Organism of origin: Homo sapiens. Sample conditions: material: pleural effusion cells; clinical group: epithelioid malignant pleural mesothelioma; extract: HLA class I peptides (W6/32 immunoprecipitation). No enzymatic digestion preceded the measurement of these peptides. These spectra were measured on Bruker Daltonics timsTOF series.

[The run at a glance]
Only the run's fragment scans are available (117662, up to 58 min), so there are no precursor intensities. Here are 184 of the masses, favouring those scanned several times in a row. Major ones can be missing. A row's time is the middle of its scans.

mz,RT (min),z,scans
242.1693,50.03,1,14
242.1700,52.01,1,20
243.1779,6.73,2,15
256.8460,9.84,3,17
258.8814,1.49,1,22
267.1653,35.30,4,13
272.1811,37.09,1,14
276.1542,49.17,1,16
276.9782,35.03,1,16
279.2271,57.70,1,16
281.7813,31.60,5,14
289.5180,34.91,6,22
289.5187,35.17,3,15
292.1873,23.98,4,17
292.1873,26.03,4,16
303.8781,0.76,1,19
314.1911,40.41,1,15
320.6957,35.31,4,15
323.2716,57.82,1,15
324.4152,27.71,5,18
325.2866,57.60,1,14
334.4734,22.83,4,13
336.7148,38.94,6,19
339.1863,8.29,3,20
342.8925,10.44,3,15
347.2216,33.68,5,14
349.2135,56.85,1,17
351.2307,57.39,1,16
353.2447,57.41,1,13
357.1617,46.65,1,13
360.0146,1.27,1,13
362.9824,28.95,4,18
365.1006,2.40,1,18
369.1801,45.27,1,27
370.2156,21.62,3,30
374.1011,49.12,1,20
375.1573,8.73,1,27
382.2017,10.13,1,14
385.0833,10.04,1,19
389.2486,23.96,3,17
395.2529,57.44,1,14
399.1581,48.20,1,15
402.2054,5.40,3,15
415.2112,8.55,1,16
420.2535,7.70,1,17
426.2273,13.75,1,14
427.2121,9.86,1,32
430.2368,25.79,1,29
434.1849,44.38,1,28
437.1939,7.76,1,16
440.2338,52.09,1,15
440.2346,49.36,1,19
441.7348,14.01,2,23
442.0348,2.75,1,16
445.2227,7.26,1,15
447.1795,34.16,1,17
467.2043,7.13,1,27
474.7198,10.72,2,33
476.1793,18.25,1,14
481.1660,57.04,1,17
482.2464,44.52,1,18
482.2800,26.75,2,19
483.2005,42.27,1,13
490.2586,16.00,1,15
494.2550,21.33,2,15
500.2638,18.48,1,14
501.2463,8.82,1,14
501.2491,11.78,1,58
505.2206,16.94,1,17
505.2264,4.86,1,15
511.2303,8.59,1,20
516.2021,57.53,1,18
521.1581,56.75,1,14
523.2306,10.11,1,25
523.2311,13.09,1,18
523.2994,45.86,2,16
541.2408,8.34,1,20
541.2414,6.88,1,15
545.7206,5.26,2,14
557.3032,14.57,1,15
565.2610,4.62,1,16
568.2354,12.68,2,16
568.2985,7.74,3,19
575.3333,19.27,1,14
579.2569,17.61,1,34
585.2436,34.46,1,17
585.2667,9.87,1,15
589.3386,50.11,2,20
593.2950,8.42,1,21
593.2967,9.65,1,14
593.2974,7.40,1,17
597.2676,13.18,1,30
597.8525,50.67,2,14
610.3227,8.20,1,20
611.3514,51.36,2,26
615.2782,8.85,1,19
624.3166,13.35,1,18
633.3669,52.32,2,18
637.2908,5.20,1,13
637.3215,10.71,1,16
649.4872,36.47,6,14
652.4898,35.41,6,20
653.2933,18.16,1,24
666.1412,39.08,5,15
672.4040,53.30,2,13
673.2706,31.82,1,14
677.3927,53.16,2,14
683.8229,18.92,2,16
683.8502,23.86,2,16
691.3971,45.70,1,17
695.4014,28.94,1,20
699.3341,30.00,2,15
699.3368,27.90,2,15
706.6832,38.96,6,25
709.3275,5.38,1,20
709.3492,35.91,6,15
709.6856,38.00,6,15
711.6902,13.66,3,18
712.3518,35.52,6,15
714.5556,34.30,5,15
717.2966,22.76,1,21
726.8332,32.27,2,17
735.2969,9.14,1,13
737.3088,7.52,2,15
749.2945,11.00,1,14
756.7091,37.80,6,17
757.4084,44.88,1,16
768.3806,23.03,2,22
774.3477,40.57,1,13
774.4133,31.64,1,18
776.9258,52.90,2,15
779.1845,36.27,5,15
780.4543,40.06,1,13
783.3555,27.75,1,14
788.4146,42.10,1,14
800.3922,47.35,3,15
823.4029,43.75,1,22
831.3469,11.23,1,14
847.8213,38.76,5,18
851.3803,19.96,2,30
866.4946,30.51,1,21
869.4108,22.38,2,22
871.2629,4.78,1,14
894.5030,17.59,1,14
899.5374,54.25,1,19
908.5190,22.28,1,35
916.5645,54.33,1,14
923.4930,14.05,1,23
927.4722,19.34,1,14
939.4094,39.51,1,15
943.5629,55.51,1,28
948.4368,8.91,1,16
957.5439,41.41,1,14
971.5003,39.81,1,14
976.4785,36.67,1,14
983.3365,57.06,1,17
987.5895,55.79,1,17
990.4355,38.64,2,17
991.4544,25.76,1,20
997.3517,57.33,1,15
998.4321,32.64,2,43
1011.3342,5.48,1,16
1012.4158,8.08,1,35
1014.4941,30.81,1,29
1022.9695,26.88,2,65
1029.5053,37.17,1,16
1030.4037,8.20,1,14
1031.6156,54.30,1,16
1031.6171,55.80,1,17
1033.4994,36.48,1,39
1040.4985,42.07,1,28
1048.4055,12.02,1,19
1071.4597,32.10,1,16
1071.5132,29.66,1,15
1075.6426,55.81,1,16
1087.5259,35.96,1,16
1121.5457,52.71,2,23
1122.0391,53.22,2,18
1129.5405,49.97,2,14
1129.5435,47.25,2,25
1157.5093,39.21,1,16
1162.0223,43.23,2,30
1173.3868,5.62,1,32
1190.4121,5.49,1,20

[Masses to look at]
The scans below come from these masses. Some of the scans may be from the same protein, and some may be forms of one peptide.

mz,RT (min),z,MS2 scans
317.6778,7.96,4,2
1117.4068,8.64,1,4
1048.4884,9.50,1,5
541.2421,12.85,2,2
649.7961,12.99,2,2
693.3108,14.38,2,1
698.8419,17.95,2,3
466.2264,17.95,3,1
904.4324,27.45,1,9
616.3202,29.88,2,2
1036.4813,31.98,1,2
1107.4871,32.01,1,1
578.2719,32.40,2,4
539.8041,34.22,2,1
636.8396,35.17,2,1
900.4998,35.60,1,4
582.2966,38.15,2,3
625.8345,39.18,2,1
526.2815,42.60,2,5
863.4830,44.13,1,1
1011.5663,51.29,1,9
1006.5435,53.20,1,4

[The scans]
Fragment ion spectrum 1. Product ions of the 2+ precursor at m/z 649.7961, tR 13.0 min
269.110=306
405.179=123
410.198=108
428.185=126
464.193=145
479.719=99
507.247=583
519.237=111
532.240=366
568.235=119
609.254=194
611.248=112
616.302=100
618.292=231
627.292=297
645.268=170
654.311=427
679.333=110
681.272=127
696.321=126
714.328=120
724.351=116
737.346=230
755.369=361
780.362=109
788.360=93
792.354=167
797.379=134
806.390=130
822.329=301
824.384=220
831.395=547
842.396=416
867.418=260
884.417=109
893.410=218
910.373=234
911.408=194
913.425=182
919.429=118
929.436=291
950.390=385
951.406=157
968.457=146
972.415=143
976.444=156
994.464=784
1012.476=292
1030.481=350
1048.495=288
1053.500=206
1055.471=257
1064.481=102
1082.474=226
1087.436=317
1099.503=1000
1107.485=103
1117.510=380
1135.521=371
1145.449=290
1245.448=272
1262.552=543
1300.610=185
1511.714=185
Fragment assignments:
269.110: y2
507.247: b4
645.268: y6
654.311: b5
737.346: b6-18
755.369: b6
792.354: y7
824.384: b7-18
842.396: b7
911.408: b8-18
929.436: b8
1012.476: b9-18
1030.481: b9
1048.495: y9
1099.503: b10-18
1117.510: b10
1135.521: y10
Best match: YSKQFTSSTSY
P(correct): 99%

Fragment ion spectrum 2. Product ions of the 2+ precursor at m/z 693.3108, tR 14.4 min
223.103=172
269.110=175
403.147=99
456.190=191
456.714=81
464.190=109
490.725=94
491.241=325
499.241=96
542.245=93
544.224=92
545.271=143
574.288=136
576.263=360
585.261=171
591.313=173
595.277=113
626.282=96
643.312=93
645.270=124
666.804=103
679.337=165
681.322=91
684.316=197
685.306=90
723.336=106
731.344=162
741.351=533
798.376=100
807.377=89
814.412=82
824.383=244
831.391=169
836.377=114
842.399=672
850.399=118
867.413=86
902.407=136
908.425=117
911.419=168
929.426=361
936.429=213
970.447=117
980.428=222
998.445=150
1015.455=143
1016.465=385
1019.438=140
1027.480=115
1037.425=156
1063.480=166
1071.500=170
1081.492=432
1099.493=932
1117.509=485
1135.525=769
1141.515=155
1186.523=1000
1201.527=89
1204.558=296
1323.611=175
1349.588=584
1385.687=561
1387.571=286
Relative to scan 1, the neutral mass is about 87.03 Da heavier. Recurring here: that scan's y2, y6 and y10. Shifted by that mass: that scan's b5 to 741.351 (b6 here), b6 to 842.399 (b7 here), b7 to 929.426 (b8 here), b8 to 1016.465 (b9 here), b9 to 1117.509 (b10 here).
Fragment assignments:
223.103: a2
269.110: y2
456.714: b8-17^2
544.224: y5
645.270: y6
684.316: precursor-18^2
723.336: b6-18
741.351: b6
814.412: a7
824.383: b7-18
842.399: b7
911.419: b8-18
929.426: b8
998.445: b9-18
1016.465: b9
1099.493: b10-18
1117.509: b10
1135.525: y10
1186.523: b11-18
1204.558: b11
Best match: SYSKQFTSSTSY
P(correct): 99%

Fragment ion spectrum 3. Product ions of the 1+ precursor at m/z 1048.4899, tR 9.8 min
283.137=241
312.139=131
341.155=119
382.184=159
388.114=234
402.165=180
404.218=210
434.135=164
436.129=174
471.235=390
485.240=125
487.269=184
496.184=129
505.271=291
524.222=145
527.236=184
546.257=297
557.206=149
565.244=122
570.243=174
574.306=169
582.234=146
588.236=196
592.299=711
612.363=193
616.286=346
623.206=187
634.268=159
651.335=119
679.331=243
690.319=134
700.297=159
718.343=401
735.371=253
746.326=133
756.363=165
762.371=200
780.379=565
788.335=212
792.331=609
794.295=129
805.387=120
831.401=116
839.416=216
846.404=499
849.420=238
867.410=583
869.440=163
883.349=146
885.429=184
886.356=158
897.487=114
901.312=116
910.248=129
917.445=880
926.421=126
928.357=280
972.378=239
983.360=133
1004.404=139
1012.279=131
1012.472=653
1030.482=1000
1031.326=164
Against scan 1, the neutral mass is about 250.10 Da lighter. Moved by the same mass: that scan's b6 to 505.271 (b4 here), b7 to 592.299 (b5 here), b8 to 679.331 (b6 here), b9 to 780.379 (b7 here), b10 to 867.410 (b8 here).
Fragment assignments:
505.271: b4
592.299: b5
651.335: a6
679.331: b6
762.371: b7-18
780.379: b7
792.331: y7
839.416: a8
867.410: b8
Best match: KQFTSSTSY
P(correct): 99%

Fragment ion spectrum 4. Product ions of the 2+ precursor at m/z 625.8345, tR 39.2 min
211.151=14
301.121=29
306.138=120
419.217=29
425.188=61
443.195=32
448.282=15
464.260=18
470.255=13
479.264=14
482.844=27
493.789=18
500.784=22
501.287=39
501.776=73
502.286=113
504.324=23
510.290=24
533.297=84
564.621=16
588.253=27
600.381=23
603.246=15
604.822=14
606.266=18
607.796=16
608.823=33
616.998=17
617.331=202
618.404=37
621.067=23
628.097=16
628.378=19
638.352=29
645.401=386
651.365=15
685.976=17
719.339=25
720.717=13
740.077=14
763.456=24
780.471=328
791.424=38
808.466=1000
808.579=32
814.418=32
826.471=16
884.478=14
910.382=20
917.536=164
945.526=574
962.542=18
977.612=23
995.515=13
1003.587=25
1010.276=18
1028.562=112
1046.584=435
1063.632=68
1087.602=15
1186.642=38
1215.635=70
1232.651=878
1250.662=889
Fragment assignments:
306.138: y2
425.188: y3-18
443.195: y3
464.260: b7-18^2
588.253: y4-18
606.266: y4
617.331: precursor-17^2
628.378: b5-17
645.401: b5
719.339: y5
780.471: a6
791.424: b6-17
808.466: b6
814.418: y6-18
917.536: a7
945.526: b7
995.515: y7
1028.562: b8-18
1046.584: b8
1250.662: precursor
Best match: RVYLLYHTW
P(correct): 99%

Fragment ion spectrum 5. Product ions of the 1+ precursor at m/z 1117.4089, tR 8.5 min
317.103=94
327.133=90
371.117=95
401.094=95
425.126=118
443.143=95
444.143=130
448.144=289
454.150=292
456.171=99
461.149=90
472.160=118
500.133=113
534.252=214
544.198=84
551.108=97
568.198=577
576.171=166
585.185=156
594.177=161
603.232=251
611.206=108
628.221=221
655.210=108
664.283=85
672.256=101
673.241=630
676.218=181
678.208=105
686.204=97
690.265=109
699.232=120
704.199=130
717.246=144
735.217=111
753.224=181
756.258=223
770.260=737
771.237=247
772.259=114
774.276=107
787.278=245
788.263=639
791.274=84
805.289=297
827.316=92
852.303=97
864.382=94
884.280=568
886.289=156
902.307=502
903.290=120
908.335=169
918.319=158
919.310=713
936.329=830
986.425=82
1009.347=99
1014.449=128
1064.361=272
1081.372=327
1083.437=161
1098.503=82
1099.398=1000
Fragment assignments:
317.103: int(NSD)
448.144: int(NSDM)
472.160: b5-17
603.232: b6
611.206: y5-18
672.256: b7-18
673.241: b7-17
690.265: b7
787.278: b8-18
788.263: b8-17
805.289: b8
902.307: y8
908.335: a9
918.319: b9-18
919.310: b9-17
936.329: b9
1099.398: precursor-18
Best match: QSEGSNSDMY
P(correct): 99%

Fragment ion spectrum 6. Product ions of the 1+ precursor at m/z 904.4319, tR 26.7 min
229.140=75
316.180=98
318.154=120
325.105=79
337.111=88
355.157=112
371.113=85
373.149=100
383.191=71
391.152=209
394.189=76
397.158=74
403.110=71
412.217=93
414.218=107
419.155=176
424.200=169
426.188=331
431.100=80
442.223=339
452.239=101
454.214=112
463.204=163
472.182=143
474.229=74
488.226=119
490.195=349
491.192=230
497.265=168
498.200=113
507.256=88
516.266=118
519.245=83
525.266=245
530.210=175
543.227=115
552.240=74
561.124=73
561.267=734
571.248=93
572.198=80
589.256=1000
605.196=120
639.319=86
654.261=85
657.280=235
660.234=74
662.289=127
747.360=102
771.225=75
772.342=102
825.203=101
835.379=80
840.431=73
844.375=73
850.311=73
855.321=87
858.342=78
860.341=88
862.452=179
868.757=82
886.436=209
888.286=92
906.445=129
Fragment assignments:
316.180: y3
488.226: b5
561.267: a6
571.248: b6-18
589.256: b6
886.436: precursor-18
Best match: SPAMTTPSL
P(correct): 40%
Other possibilities: SQQGSTPSL (prob. 30%)

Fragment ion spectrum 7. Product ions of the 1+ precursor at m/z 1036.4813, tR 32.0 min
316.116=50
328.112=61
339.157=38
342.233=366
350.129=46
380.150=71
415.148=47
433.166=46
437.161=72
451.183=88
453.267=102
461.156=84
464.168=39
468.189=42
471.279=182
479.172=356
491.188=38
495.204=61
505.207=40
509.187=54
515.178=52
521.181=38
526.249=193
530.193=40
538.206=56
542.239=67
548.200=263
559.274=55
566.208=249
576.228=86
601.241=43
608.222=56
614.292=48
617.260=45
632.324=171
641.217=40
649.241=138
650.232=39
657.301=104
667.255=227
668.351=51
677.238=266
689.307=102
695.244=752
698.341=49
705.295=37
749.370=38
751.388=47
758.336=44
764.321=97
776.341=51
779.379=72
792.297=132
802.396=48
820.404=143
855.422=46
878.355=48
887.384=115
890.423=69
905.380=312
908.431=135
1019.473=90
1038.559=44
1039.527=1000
Fragment assignments:
316.116: int(GEE)
342.233: y3
350.129: int(EYG)
380.150: b3
437.161: b4
453.267: y4-18
471.279: y4
479.172: int(EYGE)
538.206: a5
548.200: b5-18
566.208: b5
667.255: a6
677.238: b6-18
695.244: b6
792.297: b7
802.396: y7-18
820.404: y7
887.384: b8-18
905.380: b8
Best match: SEYGEEPIL
P(correct): 99%

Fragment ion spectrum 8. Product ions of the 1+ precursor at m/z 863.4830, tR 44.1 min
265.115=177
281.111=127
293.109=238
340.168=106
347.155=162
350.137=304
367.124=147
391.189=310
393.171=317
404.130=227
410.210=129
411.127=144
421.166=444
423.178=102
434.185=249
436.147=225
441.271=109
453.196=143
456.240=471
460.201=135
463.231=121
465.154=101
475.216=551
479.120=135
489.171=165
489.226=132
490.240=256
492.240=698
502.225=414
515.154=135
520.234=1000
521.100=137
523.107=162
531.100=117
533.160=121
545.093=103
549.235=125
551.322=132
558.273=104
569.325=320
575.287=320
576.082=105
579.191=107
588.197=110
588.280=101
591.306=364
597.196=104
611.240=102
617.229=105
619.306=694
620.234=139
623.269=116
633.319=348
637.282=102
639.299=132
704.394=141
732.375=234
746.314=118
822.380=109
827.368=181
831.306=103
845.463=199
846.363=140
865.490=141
Fragment assignments:
265.115: a2
293.109: b2
350.137: b3
393.171: a4
421.166: b4
492.240: a5
502.225: b5-18
520.234: b5
591.306: a6
619.306: b6
704.394: a7
732.375: b7
845.463: precursor-18
Best match: YEGAVVIL
P(correct): 98%

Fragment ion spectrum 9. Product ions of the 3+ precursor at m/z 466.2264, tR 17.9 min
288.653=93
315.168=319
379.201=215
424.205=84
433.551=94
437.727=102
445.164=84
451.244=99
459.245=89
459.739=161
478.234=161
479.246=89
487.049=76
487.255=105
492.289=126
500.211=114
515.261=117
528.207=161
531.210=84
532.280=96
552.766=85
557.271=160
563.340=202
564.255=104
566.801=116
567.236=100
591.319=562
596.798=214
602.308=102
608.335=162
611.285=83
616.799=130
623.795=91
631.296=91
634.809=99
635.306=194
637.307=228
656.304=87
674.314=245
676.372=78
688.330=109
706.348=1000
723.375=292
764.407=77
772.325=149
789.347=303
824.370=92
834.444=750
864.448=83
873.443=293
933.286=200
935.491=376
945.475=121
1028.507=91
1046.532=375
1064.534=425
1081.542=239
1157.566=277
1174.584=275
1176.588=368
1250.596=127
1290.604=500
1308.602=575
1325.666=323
Fragment assignments:
445.164: y3-17
459.245: b8-18^2
459.739: b8-17^2
478.234: b4
479.246: b4 M+1
487.255: int(KTEQ)
591.319: b5
596.798: b10^2
611.285: y9-17^2
674.314: y5-17
688.330: b6-18
706.348: b6
789.347: y6-17
834.444: b7
935.491: b8
1046.532: b9-18
1064.534: b9
1174.584: b10-18
1308.602: y10-17
Best match: ASRYLDKTEQW
P(correct): 99%

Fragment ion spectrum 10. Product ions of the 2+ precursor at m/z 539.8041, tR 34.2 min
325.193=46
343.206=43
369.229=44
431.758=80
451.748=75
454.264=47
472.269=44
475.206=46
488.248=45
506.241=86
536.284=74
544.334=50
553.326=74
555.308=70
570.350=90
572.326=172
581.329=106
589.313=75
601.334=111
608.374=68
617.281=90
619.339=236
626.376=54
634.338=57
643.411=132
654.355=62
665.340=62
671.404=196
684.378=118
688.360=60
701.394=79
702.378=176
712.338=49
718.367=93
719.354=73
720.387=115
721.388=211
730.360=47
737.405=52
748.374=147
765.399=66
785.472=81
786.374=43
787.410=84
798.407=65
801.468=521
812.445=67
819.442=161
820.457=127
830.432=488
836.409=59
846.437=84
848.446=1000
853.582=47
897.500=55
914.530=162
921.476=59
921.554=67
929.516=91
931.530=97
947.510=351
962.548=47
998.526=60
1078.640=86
Fragment assignments:
472.269: int(ETKI)
488.248: b4-18
601.334: b5-18
619.339: b5
702.378: b6-18
720.387: b6
785.472: y7-17
820.457: a7
830.432: b7-18
848.446: b7
929.516: b8-18
931.530: y8
947.510: b8
Best match: FETKITQVL
P(correct): 99%

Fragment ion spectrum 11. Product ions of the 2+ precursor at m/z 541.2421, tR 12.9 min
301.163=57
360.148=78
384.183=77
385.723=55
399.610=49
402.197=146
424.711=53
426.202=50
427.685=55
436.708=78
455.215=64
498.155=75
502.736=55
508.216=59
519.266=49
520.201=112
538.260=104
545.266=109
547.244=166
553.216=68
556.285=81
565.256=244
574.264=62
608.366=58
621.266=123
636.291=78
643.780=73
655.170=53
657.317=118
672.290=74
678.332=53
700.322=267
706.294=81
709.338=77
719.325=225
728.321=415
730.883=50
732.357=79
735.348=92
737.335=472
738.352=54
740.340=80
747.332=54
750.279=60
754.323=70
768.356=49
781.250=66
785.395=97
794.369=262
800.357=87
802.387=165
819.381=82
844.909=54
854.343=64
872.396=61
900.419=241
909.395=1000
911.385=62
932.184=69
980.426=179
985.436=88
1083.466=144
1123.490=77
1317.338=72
Fragment assignments:
402.197: int(DGKT)
455.215: y7^2
508.216: y3
556.285: b6-18
574.264: b6
719.325: b7-18
737.335: b7
794.369: y6
900.419: b8
909.395: y7
980.426: y8
Best match: TADGKTYYY
P(correct): 95%

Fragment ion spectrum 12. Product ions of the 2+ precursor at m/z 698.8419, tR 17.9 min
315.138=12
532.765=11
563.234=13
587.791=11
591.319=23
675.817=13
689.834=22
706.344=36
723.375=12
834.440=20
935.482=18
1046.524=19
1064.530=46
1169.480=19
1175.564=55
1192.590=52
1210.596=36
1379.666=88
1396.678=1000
Same neutral mass as scan 9, at another charge and at about the same time. Recurring here: that scan's b5, b6, b7, b8 and b9.
Fragment assignments:
315.138: y2-18
532.765: b9^2
563.234: y4
587.791: b10-18^2
591.319: b5
689.834: precursor-18^2
706.344: b6
834.440: b7
935.482: b8
1046.524: b9-18
1064.530: b9
1175.564: b10-17
1192.590: b10
1396.678: precursor
Best match: ASRYLDKTEQW
P(correct): 99%

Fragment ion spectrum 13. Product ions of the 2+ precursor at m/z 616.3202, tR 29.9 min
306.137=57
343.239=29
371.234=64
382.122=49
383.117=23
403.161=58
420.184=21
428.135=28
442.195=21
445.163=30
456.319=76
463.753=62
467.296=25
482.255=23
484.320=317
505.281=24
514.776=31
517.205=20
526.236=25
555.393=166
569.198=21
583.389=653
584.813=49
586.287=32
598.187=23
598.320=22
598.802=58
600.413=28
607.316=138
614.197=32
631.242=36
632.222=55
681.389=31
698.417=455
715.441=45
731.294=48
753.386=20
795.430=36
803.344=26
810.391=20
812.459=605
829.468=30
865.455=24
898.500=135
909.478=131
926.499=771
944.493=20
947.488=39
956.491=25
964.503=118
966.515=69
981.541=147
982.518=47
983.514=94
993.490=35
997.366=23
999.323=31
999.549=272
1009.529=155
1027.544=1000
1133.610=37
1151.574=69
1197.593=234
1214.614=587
Fragment assignments:
343.239: a3
371.234: b3
403.161: y3-17
420.184: y3
445.163: int(DNNT)
456.319: a4
463.753: b8^2
467.296: b4-17
484.320: b4
517.205: y4-17
555.393: a5
583.389: b5
607.316: precursor-18^2
631.242: y5-18
632.222: y5-17
681.389: b6-17
698.417: b6
731.294: y6-17
795.430: b7-17
812.459: b7
898.500: a8
909.478: b8-17
926.499: b8
999.549: a9
1009.529: b9-18
1027.544: b9
Best match: RTILVDNNTW
P(correct): 99%

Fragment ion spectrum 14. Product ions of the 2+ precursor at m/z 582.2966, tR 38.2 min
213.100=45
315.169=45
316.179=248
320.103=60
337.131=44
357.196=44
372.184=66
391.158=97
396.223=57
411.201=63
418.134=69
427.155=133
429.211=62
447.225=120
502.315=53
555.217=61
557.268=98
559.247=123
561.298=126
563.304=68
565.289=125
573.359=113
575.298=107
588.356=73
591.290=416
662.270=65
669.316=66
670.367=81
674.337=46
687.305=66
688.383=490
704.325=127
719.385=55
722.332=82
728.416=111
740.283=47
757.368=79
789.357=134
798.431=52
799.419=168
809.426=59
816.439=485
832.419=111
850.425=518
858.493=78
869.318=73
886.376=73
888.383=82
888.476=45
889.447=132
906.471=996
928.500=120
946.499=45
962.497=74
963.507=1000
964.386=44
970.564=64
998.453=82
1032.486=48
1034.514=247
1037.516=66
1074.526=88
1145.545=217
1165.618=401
Fragment assignments:
391.158: int(FQD)
502.315: y4
573.359: y5
662.270: b6
670.367: y6-18
688.383: y6
798.431: y7-18
799.419: y7-17
816.439: y7
886.376: b8-18
946.499: y8-17
963.507: y8
1032.486: b9
1074.526: y9-18
Best match: AEFQDALEKL
P(correct): 99%

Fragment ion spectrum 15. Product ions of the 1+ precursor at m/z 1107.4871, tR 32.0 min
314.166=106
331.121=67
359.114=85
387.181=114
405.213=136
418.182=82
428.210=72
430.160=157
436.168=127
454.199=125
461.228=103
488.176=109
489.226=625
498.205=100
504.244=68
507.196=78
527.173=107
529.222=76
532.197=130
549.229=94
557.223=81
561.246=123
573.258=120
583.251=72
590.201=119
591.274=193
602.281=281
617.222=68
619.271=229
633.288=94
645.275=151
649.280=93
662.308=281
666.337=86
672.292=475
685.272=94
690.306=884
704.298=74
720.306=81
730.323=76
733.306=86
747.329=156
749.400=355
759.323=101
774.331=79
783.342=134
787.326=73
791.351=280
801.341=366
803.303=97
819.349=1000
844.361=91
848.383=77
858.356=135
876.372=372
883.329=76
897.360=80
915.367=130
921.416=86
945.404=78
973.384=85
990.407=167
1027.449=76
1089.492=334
Fragment assignments:
314.166: int(LAE)
331.121: a4
359.114: b4
418.182: y5
489.226: y6
591.274: a6
619.271: b6
662.308: a7
672.292: b7-18
690.306: b7
749.400: y8
791.351: a8
801.341: b8-18
819.349: b8
848.383: a9
858.356: b9-18
876.372: b9
915.367: b10-18
921.416: y10
990.407: b11
1089.492: precursor-18
Best match: GEGDFLAEGGGV
P(correct): 99%

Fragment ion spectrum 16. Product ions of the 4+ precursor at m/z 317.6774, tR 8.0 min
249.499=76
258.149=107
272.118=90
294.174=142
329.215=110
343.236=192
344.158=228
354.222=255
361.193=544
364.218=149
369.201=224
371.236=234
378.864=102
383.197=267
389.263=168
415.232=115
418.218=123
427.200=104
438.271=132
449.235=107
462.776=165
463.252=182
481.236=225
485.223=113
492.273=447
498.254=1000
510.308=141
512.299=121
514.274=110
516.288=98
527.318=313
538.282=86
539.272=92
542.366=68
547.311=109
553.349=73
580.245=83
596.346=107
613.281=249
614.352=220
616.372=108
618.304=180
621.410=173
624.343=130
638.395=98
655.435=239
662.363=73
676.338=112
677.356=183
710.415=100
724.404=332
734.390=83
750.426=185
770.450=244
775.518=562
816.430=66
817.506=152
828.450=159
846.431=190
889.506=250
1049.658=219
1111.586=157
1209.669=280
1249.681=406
Fragment assignments:
258.149: b2
343.236: a3
344.158: y2-17
354.222: b3-17
361.193: y2
371.236: b3
449.235: y6^2
481.236: y3-17
498.254: y3
510.308: b4-17
527.318: b4
547.311: y8-18^2
613.281: y4
638.395: b5-17
655.435: b5
770.450: b6
889.506: b7-18
1111.586: y8
Best match: RTLRKDHRW
P(correct): 90%

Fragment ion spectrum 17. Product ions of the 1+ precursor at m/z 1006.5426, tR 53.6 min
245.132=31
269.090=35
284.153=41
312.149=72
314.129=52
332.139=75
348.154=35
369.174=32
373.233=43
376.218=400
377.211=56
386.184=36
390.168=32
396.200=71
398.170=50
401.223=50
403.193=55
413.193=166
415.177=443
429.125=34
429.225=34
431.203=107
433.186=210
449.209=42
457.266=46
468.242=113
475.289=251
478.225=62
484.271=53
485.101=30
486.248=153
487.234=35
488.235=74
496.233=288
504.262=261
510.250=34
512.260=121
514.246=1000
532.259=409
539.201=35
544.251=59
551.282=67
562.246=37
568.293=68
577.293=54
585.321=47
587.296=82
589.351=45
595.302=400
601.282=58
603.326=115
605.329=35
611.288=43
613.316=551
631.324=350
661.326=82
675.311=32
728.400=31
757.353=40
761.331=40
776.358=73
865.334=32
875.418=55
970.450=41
Fragment assignments:
332.139: b3
376.218: y3
415.177: b4-18
431.203: int(ETTV)
433.186: b4
475.289: y4
504.262: a5
514.246: b5-18
532.259: b5
603.326: a6
613.316: b6-18
631.324: b6
728.400: b7
875.418: b8
Best match: TETTVVPFL
P(correct): 99%

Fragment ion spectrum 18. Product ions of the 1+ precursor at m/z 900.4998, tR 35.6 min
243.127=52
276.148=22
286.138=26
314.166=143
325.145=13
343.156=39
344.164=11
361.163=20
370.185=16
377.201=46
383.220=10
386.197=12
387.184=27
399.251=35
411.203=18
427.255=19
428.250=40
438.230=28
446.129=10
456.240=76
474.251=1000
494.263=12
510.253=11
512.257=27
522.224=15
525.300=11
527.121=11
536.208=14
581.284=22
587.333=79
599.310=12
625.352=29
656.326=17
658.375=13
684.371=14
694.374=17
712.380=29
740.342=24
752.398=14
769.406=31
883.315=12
Fragment assignments:
243.127: b2
276.148: y3
286.138: int(PTS)
314.166: b3
343.156: int(PTSG)
344.164: int(PTSG) M+1
377.201: y4
383.220: int(AIPT)
399.251: a4
427.255: b4
456.240: y5-18
474.251: y5
587.333: y6
625.352: b6
658.375: y7
694.374: b7-18
712.380: b7
769.406: b8
Best match: LEAIPTSGL
P(correct): 95%

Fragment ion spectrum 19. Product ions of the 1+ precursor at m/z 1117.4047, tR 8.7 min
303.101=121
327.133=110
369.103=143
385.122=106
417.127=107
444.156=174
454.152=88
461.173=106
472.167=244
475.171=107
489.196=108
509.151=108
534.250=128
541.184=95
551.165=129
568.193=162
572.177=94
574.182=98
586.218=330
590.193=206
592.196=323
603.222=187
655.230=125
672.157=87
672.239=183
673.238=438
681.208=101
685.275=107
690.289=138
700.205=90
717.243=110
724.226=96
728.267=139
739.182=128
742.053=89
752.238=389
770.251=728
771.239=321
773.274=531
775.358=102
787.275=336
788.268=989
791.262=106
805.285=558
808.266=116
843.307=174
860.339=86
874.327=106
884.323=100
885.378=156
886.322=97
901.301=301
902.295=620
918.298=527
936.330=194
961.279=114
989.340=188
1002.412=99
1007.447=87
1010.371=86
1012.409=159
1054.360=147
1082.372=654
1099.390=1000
Same precursor as scan 5 and at about the same time. The peaks in common include that scan's b6, b8, b9 and y8.
Fragment assignments:
472.167: b5-17
489.196: b5
586.218: b6-17
603.222: b6
672.239: b7-18
673.238: b7-17
690.289: b7
773.274: y7
787.275: b8-18
788.268: b8-17
805.285: b8
884.323: y8-18
902.295: y8
918.298: b9-18
936.330: b9
989.340: y9
1099.390: precursor-18
Best match: QSEGSNSDMY
P(correct): 99%

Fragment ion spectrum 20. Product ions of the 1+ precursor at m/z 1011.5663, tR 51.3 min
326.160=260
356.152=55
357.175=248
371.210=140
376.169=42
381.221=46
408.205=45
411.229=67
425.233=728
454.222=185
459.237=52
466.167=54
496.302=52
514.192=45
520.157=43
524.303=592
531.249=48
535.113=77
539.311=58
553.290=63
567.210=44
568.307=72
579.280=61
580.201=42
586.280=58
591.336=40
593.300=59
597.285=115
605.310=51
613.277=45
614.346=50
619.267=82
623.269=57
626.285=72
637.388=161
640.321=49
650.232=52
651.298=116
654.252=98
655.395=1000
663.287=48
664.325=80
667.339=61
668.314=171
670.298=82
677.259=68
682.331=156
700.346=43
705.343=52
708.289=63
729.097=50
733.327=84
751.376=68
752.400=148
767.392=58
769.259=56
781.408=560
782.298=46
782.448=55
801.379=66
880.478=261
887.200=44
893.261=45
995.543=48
Fragment assignments:
357.175: b3
425.233: int(PVEV)
454.222: b4
524.303: int(PVEVV)
553.290: b5
637.388: y6-18
655.395: y6
664.325: b6-18
682.331: b6
781.408: b7
880.478: b8
Best match: NEIPVEVVL
P(correct): 99%

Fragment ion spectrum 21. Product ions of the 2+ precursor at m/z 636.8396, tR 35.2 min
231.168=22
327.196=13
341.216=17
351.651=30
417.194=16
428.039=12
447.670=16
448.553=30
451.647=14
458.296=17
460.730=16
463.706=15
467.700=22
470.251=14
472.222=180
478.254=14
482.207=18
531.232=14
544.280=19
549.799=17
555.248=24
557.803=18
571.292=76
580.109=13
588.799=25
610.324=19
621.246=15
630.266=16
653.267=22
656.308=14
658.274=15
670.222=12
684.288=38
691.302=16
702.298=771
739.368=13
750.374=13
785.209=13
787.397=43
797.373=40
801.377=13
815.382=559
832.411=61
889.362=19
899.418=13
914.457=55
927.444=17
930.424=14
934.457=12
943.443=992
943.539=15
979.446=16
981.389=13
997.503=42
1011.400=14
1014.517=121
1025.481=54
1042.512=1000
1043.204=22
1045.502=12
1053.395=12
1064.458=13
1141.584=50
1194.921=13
Fragment assignments:
231.168: y2
327.196: int(QVV)
341.216: int(IQV)
351.651: b6^2
458.296: y4
463.706: b8-17^2
470.251: int(EIQV)
472.222: b4
555.248: b5-18
571.292: b10^2
684.288: b6-18
702.298: b6
787.397: a7
797.373: b7-18
815.382: b7
943.443: b8
1014.517: a9
1025.481: b9-17
1042.512: b9
1141.584: b10
Best match: READTEIQVVL
P(correct): 99%

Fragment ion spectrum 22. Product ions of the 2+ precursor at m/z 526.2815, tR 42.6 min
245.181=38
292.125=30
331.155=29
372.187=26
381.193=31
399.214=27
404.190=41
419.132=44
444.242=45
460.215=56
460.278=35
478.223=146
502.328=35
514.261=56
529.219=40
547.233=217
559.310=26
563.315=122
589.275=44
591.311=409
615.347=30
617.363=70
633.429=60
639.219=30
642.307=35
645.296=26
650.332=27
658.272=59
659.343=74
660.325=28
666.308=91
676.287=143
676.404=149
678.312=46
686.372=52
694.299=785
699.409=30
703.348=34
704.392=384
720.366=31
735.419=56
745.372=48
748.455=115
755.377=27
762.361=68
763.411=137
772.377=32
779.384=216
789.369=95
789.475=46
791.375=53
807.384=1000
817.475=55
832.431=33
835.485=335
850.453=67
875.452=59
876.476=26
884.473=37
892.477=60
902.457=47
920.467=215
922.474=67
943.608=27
Fragment assignments:
245.181: y2
331.155: int(SDK)
404.190: b7^2
419.132: b4
478.223: int(SDKF)
502.328: int(KFIL)
529.219: b5-18
547.233: b5
633.429: y5
666.308: a6
676.287: b6-18
694.299: b6
748.455: y6
779.384: a7
789.369: b7-18
807.384: b7
817.475: y7-18
835.485: y7
892.477: a8
902.457: b8-18
920.467: b8
Best match: SESDKFILL
P(correct): 99%

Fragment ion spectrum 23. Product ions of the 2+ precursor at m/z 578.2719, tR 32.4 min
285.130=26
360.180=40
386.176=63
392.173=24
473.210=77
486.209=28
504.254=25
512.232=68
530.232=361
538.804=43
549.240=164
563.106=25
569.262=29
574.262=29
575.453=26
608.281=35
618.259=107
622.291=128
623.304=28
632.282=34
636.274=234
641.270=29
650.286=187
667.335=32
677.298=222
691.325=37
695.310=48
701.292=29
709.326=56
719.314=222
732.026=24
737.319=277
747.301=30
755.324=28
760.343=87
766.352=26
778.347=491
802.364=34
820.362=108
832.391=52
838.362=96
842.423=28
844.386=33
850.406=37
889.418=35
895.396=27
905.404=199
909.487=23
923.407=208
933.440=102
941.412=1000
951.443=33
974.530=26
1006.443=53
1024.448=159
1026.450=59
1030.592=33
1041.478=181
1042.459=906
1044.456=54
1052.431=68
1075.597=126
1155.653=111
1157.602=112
Fragment assignments:
285.130: int(FH)
386.176: int(TFH)
473.210: int(TFHS)
530.232: y4
549.240: int(YTFH)
569.262: precursor-18^2
677.298: y5
760.343: y6-18
778.347: y6
832.391: b7-18
850.406: b7
923.407: y7-18
933.440: b8-18
941.412: y7
951.443: b8
1024.448: y8-18
1042.459: y8
Best match: ITYTFHSTW
P(correct): 99%

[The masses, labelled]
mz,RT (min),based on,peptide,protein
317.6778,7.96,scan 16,RTLRKDHRW,TCERG1
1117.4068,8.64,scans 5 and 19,QSEGSNSDMY,GLUL
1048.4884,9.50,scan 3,KQFTSSTSY,FGA
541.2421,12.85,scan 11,TADGKTYYY,TCERG1
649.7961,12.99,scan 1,YSKQFTSSTSY,FGA
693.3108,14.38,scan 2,SYSKQFTSSTSY,FGA
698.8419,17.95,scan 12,ASRYLDKTEQW,C4A (or a close relative)
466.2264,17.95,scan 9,ASRYLDKTEQW,C4A (or a close relative)
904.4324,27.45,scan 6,SPAMTTPSL (only a guess),-
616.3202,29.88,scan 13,RTILVDNNTW,STT3A
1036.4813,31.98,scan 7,SEYGEEPIL,ZNF609
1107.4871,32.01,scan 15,GEGDFLAEGGGV,FGA
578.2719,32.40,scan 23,ITYTFHSTW,STT3A
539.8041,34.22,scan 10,FETKITQVL,C4A (or a close relative)
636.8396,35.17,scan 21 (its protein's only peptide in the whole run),READTEIQVVL,AMN (rests on one peptide)
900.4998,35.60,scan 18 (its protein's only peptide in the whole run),LEAIPTSGL,AGPAT2 (rests on one peptide)
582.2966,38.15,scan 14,AEFQDALEKL,C4A (or a close relative)
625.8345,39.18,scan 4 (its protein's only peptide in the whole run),RVYLLYHTW,DOLPP1 (rests on one peptide)
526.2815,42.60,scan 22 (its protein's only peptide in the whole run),SESDKFILL,DNAJC16 (rests on one peptide)
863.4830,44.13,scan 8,YEGAVVIL,GMPS
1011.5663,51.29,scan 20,NEIPVEVVL,GMPS
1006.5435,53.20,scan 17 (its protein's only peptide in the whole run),TETTVVPFL,GIT2 (rests on one peptide)

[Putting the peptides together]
- Scans 1, 2, 3 and 15: 4 peptides of Fibrinogen alpha chain (FGA, P02671). These scans cover residues 23-34 and 578-589 of its 866 residues.
- Scans 8 and 20: 2 peptides of GMP synthase [glutamine-hydrolyzing] (GMPS, P49915). These scans cover residues 24-31 and 655-663 of its 693 residues.
- Scans 9, 10, 12 and 14: 3 peptides of Complement C4-A (C4A, P0C0L4). These scans cover residues 317-326, 1024-1034 and 1643-1651 of its 1744 residues. Each could also come from a close relative.
- Scans 11 and 16: 2 peptides of Transcription elongation regulator 1 (TCERG1, O14776). These scans cover residues 440-448 and 923-931 of its 1098 residues.
- Scans 13 and 23: 2 peptides of Dolichyl-diphosphooligosaccharide--protein glycosyltransferase subunit STT3A (STT3A, P46977). These scans cover residues 469-477 and 538-547 of its 705 residues.